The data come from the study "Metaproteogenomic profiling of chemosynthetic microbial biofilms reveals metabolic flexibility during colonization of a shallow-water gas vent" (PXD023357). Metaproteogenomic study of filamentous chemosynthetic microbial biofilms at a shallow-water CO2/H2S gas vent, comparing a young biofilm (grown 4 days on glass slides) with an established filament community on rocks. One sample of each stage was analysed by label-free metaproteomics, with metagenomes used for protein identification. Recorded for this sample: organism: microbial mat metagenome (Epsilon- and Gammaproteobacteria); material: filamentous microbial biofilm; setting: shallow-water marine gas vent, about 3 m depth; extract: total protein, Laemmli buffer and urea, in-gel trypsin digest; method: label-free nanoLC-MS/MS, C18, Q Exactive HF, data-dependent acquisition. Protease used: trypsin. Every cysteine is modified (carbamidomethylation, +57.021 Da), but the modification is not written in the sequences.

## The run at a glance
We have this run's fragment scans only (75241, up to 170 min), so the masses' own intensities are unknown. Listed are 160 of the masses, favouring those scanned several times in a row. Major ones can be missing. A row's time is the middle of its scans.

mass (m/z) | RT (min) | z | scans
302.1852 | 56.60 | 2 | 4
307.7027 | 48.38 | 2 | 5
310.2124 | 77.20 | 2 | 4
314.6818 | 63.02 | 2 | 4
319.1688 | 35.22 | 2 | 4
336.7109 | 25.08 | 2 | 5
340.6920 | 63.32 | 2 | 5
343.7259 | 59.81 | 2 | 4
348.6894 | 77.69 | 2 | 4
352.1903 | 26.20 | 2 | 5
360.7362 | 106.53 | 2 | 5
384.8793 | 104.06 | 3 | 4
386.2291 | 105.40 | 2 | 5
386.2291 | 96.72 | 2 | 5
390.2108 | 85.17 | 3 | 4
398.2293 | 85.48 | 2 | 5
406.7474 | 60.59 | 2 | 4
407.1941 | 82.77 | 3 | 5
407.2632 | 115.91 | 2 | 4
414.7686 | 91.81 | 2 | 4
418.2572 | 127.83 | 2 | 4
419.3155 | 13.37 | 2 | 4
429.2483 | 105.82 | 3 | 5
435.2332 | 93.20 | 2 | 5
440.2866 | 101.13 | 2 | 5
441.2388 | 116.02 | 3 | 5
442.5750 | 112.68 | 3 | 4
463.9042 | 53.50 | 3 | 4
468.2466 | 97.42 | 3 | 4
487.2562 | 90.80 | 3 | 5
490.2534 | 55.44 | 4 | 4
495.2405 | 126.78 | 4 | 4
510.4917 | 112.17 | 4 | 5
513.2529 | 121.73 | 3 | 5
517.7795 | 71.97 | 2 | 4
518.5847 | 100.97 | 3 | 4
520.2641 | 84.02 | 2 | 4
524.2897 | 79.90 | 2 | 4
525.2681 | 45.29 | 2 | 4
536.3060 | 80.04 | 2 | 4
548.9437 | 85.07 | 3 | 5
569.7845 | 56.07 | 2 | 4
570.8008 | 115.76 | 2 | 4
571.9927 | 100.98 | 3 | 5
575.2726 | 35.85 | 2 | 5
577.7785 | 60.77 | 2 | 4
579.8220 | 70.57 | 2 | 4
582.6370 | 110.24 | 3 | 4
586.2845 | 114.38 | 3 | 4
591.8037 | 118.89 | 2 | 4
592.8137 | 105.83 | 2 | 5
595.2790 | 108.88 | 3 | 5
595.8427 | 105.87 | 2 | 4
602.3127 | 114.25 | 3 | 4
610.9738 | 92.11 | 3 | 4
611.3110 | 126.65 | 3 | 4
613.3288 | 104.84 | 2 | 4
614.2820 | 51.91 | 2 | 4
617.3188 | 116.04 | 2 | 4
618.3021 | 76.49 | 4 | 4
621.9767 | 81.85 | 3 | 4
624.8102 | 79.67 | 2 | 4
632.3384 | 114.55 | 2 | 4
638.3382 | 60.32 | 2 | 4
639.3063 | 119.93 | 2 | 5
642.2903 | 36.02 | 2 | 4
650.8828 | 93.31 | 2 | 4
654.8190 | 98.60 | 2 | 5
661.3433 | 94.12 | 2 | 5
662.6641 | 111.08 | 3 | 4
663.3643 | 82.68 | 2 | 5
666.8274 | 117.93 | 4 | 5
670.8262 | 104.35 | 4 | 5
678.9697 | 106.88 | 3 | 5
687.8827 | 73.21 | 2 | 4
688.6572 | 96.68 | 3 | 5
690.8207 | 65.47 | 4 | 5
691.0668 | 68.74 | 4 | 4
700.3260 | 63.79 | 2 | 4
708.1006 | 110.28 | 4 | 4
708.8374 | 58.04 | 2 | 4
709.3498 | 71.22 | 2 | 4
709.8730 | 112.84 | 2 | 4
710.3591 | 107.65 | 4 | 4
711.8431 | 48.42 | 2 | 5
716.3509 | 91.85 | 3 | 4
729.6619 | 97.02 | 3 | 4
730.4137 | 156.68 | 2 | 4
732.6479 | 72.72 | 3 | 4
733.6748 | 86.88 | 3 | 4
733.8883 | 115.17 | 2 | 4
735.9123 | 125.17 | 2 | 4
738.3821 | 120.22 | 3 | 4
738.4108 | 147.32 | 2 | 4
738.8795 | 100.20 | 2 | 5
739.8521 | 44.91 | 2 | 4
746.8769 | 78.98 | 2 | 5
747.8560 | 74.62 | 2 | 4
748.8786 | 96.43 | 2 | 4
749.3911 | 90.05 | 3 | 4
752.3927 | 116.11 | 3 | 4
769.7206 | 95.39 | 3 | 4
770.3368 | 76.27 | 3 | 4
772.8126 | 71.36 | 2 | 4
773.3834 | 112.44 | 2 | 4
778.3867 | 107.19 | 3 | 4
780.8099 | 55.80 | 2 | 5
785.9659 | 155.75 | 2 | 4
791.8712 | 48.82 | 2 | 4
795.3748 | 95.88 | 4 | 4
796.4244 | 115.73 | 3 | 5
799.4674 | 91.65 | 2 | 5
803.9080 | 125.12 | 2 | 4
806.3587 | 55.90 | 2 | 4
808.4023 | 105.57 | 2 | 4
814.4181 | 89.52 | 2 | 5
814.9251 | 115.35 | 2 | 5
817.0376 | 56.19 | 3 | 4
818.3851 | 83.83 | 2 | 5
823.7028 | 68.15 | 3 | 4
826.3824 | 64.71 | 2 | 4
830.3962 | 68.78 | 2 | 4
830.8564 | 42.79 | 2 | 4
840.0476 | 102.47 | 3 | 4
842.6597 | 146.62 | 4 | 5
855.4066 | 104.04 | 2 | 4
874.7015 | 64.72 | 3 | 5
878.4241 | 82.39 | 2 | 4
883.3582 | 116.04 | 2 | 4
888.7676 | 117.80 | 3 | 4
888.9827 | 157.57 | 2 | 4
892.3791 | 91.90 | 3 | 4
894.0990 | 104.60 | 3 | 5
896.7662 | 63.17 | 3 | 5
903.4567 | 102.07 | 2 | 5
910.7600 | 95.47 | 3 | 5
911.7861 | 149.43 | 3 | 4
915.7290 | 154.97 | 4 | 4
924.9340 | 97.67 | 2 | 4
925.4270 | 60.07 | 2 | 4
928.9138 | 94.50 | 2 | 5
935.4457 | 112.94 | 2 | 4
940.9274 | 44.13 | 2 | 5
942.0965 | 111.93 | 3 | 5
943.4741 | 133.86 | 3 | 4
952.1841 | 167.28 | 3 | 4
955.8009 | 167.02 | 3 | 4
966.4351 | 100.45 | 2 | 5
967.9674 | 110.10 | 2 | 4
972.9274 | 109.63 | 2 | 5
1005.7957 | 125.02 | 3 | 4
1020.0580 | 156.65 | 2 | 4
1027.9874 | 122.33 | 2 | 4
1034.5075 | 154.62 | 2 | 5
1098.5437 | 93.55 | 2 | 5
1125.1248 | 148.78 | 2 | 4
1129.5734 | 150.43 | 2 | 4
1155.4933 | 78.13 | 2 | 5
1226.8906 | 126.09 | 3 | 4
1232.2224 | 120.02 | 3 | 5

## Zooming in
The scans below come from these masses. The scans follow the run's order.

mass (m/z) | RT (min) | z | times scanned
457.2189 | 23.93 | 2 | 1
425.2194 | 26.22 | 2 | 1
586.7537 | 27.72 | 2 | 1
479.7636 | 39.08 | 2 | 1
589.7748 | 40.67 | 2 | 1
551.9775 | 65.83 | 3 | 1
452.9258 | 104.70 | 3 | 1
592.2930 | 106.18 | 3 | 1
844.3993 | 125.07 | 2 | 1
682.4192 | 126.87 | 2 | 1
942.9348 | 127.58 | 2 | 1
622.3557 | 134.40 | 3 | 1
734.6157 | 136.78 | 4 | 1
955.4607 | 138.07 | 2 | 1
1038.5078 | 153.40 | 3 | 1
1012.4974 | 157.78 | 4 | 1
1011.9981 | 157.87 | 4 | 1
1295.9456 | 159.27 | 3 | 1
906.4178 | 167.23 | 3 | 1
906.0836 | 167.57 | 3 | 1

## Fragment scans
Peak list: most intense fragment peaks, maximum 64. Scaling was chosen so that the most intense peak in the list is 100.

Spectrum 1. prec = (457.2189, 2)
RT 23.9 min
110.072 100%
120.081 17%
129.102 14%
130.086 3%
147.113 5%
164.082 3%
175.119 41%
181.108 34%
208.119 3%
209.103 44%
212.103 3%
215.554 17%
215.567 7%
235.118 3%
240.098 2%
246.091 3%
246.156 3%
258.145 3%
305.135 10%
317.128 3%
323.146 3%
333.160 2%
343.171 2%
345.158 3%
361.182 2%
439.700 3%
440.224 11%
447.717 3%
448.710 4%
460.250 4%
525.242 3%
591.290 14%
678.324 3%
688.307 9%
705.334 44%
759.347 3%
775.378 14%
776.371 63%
Assignments:
175.119	y1
361.182	y3
460.250	y4
591.290	y5
705.334	y6
776.371	y7
209.103	b2
323.146	b3
343.171	y3-18
688.307	y6-17
759.347	y7-17
305.135	b3-18
181.108	a2
448.710	p-17(2+)
246.091	int NM
317.128	int ANM
345.158	int NMV
110.072	immonium H
Proposed peptide: HANMVADR (confidence 99%)

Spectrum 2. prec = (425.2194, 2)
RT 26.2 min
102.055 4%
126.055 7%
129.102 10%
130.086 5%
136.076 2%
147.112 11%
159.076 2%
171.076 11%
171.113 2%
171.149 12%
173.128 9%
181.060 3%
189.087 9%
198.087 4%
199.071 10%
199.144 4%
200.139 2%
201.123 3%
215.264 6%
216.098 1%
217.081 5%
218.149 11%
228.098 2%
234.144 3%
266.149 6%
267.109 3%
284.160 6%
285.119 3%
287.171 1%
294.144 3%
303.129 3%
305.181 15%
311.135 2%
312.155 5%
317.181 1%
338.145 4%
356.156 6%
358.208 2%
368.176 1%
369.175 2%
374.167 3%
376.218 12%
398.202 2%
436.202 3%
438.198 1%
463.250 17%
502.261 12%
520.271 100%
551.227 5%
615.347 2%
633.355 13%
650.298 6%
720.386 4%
Assignments:
147.112	y1
218.149	y2
305.181	y3
376.218	y4
463.250	y5
520.271	y6
633.355	y7
317.181	y7(2+)
720.386	y8
217.081	b2
129.102	y1-18
130.086	y1-17
200.139	y2-18
201.123	y2-17
287.171	y3-18
358.208	y4-18
502.261	y6-18
615.347	y7-18
199.071	b2-18
312.155	b3-18
369.175	b4-18
102.055	a1
189.087	a2
159.076	int SA
171.113	int IG
198.087	int GSA-18
216.098	int GSA
303.129	int GSAS
Proposed peptide: ESIGSASAK (confidence 99%)

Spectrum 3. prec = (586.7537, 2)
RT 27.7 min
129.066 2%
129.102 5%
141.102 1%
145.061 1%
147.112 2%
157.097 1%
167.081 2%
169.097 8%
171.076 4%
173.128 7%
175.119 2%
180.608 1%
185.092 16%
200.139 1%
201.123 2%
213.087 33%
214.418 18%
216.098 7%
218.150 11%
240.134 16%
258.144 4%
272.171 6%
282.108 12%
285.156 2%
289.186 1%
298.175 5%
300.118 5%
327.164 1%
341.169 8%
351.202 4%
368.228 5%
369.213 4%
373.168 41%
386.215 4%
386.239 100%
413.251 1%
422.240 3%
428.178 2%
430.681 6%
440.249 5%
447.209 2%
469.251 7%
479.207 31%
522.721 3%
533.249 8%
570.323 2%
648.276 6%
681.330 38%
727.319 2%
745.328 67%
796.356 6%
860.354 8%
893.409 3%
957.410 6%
Assignments:
175.119	y1
272.171	y2
386.215	y3
533.249	y4
648.276	y5
745.328	y6
373.168	y6(2+)
860.354	y7
430.681	y7(2+)
957.410	y8
479.207	y8(2+)
522.721	y9(2+)
129.066	b2
216.098	b3
428.178	b5
469.251	y4-64
681.330	y6-64
727.319	y6-18
341.169	y6-64(2+)
796.356	y7-64
893.409	y8-64
447.209	y8-64(2+)
282.108	int SPD-18
300.118	int SPD
Proposed peptide: AGSPDPDM[Oxidation]NPR (confidence 99%)

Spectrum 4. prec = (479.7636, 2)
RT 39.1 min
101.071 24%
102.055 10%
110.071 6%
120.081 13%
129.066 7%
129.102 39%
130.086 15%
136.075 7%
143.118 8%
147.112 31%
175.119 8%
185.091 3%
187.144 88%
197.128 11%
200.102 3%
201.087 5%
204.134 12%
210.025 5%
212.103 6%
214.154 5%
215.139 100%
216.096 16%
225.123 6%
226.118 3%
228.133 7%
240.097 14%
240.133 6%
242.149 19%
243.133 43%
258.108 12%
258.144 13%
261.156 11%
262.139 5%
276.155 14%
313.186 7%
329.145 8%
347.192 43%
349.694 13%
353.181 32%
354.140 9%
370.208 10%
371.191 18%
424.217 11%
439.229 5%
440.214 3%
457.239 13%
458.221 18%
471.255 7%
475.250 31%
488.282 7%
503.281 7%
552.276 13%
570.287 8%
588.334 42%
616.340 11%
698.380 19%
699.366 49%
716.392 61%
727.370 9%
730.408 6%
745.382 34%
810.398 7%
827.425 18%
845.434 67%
Assignments:
147.112	y1
276.155	y2
347.192	y3
475.250	y4
588.334	y5
716.392	y6
845.434	y7
243.133	b2
371.191	b3
129.102	y1-18
130.086	y1-17
258.144	y2-18
457.239	y4-18
458.221	y4-17
698.380	y6-18
699.366	y6-17
349.694	y6-18(2+)
827.425	y7-18
225.123	b2-18
353.181	b3-18
215.139	a2
200.102	int QA
201.087	int AE
214.154	int QL-28
240.097	int EQ-18
242.149	int QL
258.108	int EQ
313.186	int LQA
329.145	int QAE
370.208	int QLQ
101.071	immonium Q
102.055	immonium E
Proposed peptide: IEQLQAEK (confidence 98%)

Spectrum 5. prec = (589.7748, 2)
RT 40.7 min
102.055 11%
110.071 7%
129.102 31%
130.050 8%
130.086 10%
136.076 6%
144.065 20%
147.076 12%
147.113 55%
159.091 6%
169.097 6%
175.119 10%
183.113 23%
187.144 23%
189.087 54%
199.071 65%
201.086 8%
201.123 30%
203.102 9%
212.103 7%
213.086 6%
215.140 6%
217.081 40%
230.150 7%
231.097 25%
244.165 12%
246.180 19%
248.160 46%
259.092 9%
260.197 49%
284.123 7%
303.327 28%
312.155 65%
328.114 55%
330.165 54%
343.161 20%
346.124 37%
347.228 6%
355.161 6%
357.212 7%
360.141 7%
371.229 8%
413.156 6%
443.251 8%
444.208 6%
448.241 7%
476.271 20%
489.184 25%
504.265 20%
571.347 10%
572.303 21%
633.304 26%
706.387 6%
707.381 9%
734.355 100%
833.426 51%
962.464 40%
Assignments: -
Proposed peptide: not identified

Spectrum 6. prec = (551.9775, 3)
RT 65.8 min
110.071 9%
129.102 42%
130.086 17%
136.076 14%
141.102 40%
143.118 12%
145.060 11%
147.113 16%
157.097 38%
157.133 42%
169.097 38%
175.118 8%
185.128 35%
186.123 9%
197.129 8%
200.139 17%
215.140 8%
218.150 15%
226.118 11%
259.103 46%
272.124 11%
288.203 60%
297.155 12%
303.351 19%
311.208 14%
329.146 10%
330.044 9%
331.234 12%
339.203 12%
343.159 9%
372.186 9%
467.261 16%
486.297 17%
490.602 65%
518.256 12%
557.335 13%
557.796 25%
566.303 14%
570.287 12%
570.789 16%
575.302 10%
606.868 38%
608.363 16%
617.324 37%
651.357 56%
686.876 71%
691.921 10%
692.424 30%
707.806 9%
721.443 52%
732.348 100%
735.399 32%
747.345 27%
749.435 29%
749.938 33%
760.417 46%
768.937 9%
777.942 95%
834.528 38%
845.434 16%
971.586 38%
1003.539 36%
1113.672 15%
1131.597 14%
Assignments: -
Proposed peptide: none found

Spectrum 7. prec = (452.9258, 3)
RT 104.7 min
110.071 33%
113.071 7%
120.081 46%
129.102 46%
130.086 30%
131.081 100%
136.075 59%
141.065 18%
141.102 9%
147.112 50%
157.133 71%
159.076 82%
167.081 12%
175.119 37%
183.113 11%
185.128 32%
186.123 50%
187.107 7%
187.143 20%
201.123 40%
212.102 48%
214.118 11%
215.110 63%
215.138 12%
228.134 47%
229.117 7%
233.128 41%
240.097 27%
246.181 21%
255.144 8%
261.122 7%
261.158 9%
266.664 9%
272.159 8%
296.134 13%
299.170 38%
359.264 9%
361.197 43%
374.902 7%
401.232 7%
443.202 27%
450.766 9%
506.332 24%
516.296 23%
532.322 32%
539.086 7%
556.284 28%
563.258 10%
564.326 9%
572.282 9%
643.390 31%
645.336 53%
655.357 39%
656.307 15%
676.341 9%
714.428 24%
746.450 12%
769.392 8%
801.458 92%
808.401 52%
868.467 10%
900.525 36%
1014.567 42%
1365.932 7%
Assignments:
147.112	y1
246.181	y2
359.264	y3
506.332	y4
643.390	y5
714.428	y6
801.458	y7
401.232	y7(2+)
900.525	y8
450.766	y8(2+)
1014.567	y9
564.326	y10(2+)
159.076	b2
129.102	y1-18
130.086	y1-17
141.065	b2-18
212.102	b3-18
131.081	a2
272.159	int SAL
296.134	int SAH
299.170	int ALN
443.202	int SAHF
110.071	immonium H
120.081	immonium F
Proposed peptide: ASALNVSAHFLVK (confidence 99%)

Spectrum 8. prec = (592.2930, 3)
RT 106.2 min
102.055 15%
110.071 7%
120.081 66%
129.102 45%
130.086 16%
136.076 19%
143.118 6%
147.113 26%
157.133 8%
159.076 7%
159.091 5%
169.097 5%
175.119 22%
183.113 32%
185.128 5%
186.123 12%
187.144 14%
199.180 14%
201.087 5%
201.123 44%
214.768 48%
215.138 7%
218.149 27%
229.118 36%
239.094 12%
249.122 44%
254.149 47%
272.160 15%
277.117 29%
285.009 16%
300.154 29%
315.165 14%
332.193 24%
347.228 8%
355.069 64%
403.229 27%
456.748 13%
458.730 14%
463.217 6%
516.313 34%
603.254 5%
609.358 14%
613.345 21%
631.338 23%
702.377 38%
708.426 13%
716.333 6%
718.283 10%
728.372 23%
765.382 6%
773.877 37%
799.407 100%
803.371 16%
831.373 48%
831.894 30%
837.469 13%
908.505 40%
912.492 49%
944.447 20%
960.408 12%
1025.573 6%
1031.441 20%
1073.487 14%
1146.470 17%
Assignments:
147.113	y1
218.149	y2
332.193	y3
403.229	y4
516.313	y5
631.338	y6
702.377	y7
773.877	y14(2+)
229.118	b2
300.154	b3
944.447	b8
1073.487	b9
129.102	y1-18
130.086	y1-17
315.165	y3-17
201.123	a2
272.160	a3
102.055	immonium E
Proposed peptide: LDAMRDELEADLANAK (confidence 99%)

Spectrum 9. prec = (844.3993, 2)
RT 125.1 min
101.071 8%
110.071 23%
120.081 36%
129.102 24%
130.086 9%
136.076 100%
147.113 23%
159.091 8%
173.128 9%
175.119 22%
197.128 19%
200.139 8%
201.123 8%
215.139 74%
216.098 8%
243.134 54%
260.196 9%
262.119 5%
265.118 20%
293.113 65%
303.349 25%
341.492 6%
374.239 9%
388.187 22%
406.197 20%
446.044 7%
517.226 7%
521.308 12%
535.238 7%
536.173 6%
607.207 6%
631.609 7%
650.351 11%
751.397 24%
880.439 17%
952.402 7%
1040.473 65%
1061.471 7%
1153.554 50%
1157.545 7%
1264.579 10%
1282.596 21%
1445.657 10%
Assignments:
147.113	y1
260.196	y2
374.239	y3
521.308	y4
650.351	y5
751.397	y6
880.439	y7
1040.473	y8
1153.554	y9
1282.596	y10
1445.657	y11
243.134	b2
406.197	b3
535.238	b4
129.102	y1-18
130.086	y1-17
1264.579	y10-18
388.187	b3-18
517.226	b4-18
215.139	a2
262.119	int FN
265.118	int YE-28
293.113	int YE
120.081	immonium F
136.076	immonium Y
Proposed peptide: EIYELCQ[Deamidated]TEFNIK (confidence 99%)

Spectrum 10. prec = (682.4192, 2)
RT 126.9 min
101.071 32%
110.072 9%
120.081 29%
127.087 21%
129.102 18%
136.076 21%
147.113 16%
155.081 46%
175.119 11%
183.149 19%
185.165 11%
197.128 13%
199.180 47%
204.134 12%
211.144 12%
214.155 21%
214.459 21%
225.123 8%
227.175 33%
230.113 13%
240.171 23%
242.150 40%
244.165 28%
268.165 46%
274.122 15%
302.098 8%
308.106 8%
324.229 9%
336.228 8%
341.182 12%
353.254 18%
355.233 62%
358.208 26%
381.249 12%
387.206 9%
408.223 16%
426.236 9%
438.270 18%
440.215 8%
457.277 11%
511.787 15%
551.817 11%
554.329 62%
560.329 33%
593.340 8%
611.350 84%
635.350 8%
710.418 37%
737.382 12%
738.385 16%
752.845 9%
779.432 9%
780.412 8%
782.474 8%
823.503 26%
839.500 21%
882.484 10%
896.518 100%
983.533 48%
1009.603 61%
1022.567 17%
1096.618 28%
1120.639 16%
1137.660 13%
Assignments:
147.113	y1
244.165	y2
358.208	y3
782.474	y7
839.500	y8
896.518	y9
1009.603	y10
1137.660	y11
227.175	b2
355.233	b3
129.102	y1-18
341.182	y3-17
1120.639	y11-17
560.329	y11-18(2+)
199.180	a2
324.229	int PLL
438.270	int PLLN
101.071	immonium Q
Proposed peptide: ILQLGGTPLLNPK (confidence 99%)
Probably co-isolated: GPILCLVGPPGVGK, 2+, precursor 682.39. Ions: b2 155.081, y2 204.134, b3 268.165, b4 381.249, y5 457.277, y6 554.329, y7 611.350, y8 710.418, y9 823.503, y10 983.533, y11 1096.618

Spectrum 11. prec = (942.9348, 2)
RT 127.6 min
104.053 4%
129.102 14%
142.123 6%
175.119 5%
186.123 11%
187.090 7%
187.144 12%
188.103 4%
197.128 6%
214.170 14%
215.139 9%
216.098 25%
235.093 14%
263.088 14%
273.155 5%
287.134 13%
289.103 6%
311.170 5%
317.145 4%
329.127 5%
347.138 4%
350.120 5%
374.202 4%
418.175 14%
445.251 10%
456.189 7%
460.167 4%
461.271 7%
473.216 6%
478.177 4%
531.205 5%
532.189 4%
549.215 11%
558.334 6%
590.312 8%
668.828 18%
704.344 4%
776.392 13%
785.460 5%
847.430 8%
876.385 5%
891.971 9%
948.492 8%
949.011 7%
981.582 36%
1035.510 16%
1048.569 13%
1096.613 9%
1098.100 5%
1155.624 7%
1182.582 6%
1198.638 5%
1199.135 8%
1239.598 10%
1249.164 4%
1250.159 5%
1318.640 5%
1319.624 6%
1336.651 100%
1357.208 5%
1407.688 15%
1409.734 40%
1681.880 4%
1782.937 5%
Assignments:
461.271	y4
590.312	y5
776.392	y6
847.430	y7
1035.510	y9
1182.582	y10
1239.598	y11
1336.651	y12
668.828	y12(2+)
1407.688	y13
704.344	y13(2+)
350.120	b3
478.177	b4
549.215	b5
129.102	y1-18
1318.640	y12-18
1319.624	y12-17
460.167	b4-18
531.205	b5-18
532.189	b5-17
104.053	immonium M
Proposed peptide: M[Oxidation]MAQAPGFSTAWENSLK (confidence 55%) or MM[Oxidation]AQAPGFSTAWENSLK (confidence 40%)
These differ only in where the modification sits.

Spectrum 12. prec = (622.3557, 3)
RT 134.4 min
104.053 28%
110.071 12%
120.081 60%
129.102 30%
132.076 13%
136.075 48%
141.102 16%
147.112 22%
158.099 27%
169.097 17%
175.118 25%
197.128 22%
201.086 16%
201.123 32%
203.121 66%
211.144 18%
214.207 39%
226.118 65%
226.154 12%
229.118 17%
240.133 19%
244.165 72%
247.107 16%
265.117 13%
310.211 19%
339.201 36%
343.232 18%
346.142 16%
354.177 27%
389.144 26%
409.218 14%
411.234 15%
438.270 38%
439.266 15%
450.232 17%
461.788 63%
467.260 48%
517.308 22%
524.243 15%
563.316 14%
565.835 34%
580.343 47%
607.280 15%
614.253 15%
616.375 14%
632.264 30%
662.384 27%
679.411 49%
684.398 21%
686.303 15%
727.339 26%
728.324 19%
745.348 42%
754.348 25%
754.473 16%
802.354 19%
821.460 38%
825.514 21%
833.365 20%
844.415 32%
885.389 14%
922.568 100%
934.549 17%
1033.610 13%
Assignments:
147.112	y1
244.165	y2
343.232	y3
754.473	y7
825.514	y8
922.568	y9
461.788	y9(2+)
632.264	b5
745.348	b6
844.415	b7
129.102	y1-18
226.154	y2-18
389.144	b3-18
614.253	b5-18
727.339	b6-18
728.324	b6-17
265.117	a2
240.133	int PAA
310.211	int IVP
339.201	int PQI
354.177	int PAAN
438.270	int PQIV
467.260	int PAANI
580.343	int PAANII
136.075	immonium Y
Proposed peptide: EYNPQIVVPAANIIVPK (confidence 99%)

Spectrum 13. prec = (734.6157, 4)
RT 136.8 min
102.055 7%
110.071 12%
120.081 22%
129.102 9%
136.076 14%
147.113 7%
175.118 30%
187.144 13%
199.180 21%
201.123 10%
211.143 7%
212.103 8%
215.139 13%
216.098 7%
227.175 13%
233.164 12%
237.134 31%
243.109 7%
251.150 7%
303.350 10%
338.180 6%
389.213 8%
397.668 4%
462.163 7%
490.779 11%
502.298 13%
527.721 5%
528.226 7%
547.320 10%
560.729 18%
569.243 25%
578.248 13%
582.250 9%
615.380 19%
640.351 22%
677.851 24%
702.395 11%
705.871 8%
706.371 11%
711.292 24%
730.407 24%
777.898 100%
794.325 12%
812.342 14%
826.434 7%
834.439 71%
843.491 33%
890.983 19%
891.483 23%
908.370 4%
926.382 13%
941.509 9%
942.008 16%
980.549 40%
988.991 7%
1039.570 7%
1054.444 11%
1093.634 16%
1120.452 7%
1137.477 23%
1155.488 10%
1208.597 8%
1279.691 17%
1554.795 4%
Assignments:
175.118	y1
389.213	y3
502.298	y4
615.380	y5
730.407	y6
843.491	y7
980.549	y8
490.779	y8(2+)
1093.634	y9
547.320	y9(2+)
1279.691	y11
640.351	y11(2+)
705.871	y12(2+)
201.123	a2
102.055	immonium E
110.071	immonium H
120.081	immonium F
706.371	y12(2+) 13C
Proposed peptide: VETDFESGQTIMKGMGELHLDILVDR selected as M+2 (confidence 90%)

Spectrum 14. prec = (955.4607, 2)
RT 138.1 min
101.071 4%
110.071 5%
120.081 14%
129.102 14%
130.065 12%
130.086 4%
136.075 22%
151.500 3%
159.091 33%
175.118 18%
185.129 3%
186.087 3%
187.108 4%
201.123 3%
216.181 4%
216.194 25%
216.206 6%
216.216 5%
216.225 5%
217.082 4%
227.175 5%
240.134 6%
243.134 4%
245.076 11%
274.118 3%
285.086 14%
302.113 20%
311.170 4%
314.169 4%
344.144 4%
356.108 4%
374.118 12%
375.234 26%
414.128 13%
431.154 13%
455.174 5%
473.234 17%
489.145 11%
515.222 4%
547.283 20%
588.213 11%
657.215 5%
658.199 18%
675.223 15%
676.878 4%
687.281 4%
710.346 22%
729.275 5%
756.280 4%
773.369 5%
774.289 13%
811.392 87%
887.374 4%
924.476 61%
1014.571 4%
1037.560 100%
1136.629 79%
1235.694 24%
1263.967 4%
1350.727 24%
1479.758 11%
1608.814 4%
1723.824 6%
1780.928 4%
Assignments:
175.118	y1
1136.629	y9
1235.694	y10
1350.727	y11
1479.758	y12
245.076	b2
374.118	b3
675.223	b6
774.289	b7
887.374	b8
356.108	b3-18
756.280	b7-18
217.082	a2
344.144	int Q[Deamidated]DV
120.081	immonium F
Proposed peptide: DEEGQ[Deamidated]DVLLFVDNIFR (confidence 98%)

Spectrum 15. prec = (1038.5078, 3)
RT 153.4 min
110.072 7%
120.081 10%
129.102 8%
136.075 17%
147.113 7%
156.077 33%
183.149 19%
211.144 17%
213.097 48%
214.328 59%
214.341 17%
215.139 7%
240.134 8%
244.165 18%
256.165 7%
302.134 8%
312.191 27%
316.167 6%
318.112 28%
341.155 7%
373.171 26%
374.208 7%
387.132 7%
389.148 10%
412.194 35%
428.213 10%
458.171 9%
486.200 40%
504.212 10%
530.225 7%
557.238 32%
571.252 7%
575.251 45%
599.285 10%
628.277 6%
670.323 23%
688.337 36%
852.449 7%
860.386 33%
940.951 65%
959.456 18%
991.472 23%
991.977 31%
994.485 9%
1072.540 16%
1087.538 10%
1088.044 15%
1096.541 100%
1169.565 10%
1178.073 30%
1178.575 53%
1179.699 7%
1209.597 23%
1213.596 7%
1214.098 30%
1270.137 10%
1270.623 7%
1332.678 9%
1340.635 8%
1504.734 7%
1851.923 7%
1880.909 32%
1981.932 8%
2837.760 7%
Assignments:
156.077	y1
213.097	y2
341.155	y3
412.194	y4
860.386	y8
959.456	y9
1072.540	y10
1209.597	y11
1340.635	y12
1880.909	y17
940.951	y17(2+)
1981.932	y18
991.472	y18(2+)
1096.541	y20(2+)
1178.073	y21(2+)
373.171	b4
504.212	b5
575.251	b6
688.337	b7
1213.596	b23(2+)
1270.137	b24(2+)
1087.538	y20-18(2+)
1169.565	y21-17(2+)
240.134	b3-18
486.200	b5-18
557.238	b6-18
670.323	b7-18
183.149	int PI-28
211.144	int PI
215.139	int IT
256.165	int AIA
302.134	int SVD
312.191	int PIT
316.167	int MAI
318.112	int DMA
374.208	int YPI
110.072	immonium H
136.075	immonium Y
991.977	y18(2+) 13C
1088.044	y20-18(2+) 13C
1178.575	y21(2+) 13C
Proposed peptide: ASVDMAIAYPITPQSEVMHLVGDIYAQGH (confidence 99%)

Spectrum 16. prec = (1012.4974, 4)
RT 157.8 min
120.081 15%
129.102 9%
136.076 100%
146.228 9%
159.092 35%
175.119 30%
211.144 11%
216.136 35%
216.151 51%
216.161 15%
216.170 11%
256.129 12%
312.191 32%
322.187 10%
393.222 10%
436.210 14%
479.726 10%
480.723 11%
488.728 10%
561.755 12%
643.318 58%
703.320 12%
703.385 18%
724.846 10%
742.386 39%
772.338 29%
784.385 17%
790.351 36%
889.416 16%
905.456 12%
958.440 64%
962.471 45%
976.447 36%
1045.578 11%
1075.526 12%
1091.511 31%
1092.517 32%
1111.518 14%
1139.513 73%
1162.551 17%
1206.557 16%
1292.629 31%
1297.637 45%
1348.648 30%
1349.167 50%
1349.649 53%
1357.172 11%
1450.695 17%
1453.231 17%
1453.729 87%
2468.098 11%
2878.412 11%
Assignments:
175.119	y1
322.187	y2
643.318	y5
742.386	y6
905.456	y7
962.471	y8
1091.511	y9
1162.551	y10
1297.637	y23(2+)
1453.231	y26(2+)
703.320	b6
790.351	b7
889.416	b8
976.447	b9
488.728	b9(2+)
1139.513	b10
1349.649	b12
1450.695	b13
772.338	b7-18
436.210	b8-18(2+)
958.440	b9-18
479.726	b9-18(2+)
1111.518	a10
1348.648	p(3+)
211.144	int PI
312.191	int PIT
393.222	int AAHL
120.081	immonium F
136.076	immonium Y
159.092	immonium W
1092.517	y9 13C
1453.729	y26(2+) 13C
Proposed peptide: RCTVDASVSYPITPQSEAAHLIGELWAEGYVGTYFR selected as M+3 (confidence 90%)

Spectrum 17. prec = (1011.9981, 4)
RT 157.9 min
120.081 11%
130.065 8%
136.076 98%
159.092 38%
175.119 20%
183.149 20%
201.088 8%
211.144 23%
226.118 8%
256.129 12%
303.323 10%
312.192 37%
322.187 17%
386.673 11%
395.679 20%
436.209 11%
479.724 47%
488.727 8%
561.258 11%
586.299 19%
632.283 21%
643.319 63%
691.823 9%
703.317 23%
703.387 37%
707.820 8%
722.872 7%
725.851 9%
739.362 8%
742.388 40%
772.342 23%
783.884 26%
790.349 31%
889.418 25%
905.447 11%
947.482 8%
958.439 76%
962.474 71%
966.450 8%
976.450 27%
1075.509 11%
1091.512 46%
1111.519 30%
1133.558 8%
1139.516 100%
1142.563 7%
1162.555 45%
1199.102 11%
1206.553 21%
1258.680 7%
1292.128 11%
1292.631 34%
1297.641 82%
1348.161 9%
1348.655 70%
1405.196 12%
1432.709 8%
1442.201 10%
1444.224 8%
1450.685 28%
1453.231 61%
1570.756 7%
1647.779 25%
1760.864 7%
Assignments:
175.119	y1
322.187	y2
586.299	y4
643.319	y5
742.388	y6
905.447	y7
962.474	y8
1091.512	y9
1162.555	y10
1647.779	y14
1760.864	y15
1297.641	y23(2+)
1348.161	y24(2+)
1453.231	y26(2+)
632.283	b5
703.317	b6
790.349	b7
395.679	b7(2+)
889.418	b8
976.450	b9
488.727	b9(2+)
1139.516	b10
1450.685	b13
725.851	b13(2+)
1142.563	b21(2+)
1199.102	b22(2+)
1292.128	b24(2+)
1444.224	y26-18(2+)
772.342	b7-18
386.673	b7-18(2+)
436.209	b8-18(2+)
958.439	b9-18
479.724	b9-18(2+)
561.258	b10-18(2+)
1133.558	b21-18(2+)
1111.519	a10
1348.655	p(3+)
183.149	int PI-28
201.088	int EA
211.144	int PI
226.118	int PQ
312.192	int PIT
120.081	immonium F
136.076	immonium Y
159.092	immonium W
1292.631	b24(2+) 13C
Proposed peptide: RCTVDASVSYPITPQSEAAHLIGELWAEGYVGTYFR selected as M+1 (confidence 99%)

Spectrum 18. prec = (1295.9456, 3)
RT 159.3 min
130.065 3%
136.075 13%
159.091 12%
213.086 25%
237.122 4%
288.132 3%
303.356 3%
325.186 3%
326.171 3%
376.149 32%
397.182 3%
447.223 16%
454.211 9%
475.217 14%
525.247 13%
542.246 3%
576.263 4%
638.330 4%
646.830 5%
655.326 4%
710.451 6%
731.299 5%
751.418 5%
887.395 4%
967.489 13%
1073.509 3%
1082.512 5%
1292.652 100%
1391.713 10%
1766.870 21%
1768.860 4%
Assignments:
454.211	y3
525.247	y4
638.330	y5
751.418	y6
967.489	y8
1082.512	y9
1292.652	y11
646.830	y11(2+)
213.086	int PD
288.132	int WT
326.171	int PLD
376.149	int PDY
542.246	int PLDTD
655.326	int PLDTDL
136.075	immonium Y
159.091	immonium W
Proposed peptide: [Acetyl]-ASKTFDAGVQDYQLTYWTPDYTPLDTDLLACFK (confidence 70%) or ASK[Acetyl]TFDAGVQDYQLTYWTPDYTPLDTDLLACFK (confidence 20%)
These differ only in where the modification sits.

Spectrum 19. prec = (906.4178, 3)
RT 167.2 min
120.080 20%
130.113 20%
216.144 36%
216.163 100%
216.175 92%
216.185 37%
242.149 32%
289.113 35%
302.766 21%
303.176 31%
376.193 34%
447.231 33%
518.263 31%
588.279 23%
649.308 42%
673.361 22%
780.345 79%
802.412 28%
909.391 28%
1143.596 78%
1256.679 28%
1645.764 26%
Assignments:
376.193	y4
447.231	y5
518.263	y6
649.308	y7
780.345	y8
909.391	y9
289.113	b3
588.279	b5
242.149	int GLA
Proposed peptide: SNSLWPLTYGLACCAIEMMAAGGSR selected as M+1 (confidence 90%)

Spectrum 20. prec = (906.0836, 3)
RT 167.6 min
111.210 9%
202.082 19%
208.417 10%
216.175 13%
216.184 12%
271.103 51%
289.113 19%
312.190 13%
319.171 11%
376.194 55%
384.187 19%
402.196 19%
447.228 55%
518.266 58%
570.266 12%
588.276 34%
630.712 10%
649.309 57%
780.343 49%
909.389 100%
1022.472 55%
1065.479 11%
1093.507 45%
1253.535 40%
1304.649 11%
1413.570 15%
Assignments:
319.171	y3
376.194	y4
447.228	y5
518.266	y6
649.309	y7
780.343	y8
909.389	y9
1022.472	y10
1093.507	y11
1253.535	y12
1413.570	y13
202.082	b2
289.113	b3
402.196	b4
588.276	b5
271.103	b3-18
384.187	b4-18
570.266	b5-18
312.190	int PLT
Proposed peptide: SNSLWPLTYGLACCAIEMMAAGGSR (confidence 99%)

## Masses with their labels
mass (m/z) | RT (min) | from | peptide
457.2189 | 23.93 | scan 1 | HANMVADR
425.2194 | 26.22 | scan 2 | ESIGSASAK
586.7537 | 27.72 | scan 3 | AGSPDPDM[Oxidation]NPR
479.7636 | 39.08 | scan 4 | IEQLQAEK
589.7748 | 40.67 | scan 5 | unknown
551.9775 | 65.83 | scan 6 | unknown
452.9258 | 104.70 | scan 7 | ASALNVSAHFLVK
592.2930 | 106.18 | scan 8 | LDAMRDELEADLANAK
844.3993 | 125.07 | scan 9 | EIYELCQ[Deamidated]TEFNIK
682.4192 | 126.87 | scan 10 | ILQLGGTPLLNPK
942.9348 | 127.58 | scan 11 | M[Oxidation]MAQAPGFSTAWENSLK (site uncertain)
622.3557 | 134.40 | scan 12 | EYNPQIVVPAANIIVPK
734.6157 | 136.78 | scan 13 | VETDFESGQTIMKGMGELHLDILVDR selected as M+2
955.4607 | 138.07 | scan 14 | DEEGQ[Deamidated]DVLLFVDNIFR
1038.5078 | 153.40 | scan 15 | ASVDMAIAYPITPQSEVMHLVGDIYAQGH
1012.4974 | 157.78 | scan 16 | RCTVDASVSYPITPQSEAAHLIGELWAEGYVGTYFR selected as M+3
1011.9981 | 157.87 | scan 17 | RCTVDASVSYPITPQSEAAHLIGELWAEGYVGTYFR selected as M+1
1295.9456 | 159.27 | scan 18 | [Acetyl]-ASKTFDAGVQDYQLTYWTPDYTPLDTDLLACFK (site uncertain)
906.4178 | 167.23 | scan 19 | SNSLWPLTYGLACCAIEMMAAGGSR selected as M+1
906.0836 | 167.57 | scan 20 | SNSLWPLTYGLACCAIEMMAAGGSR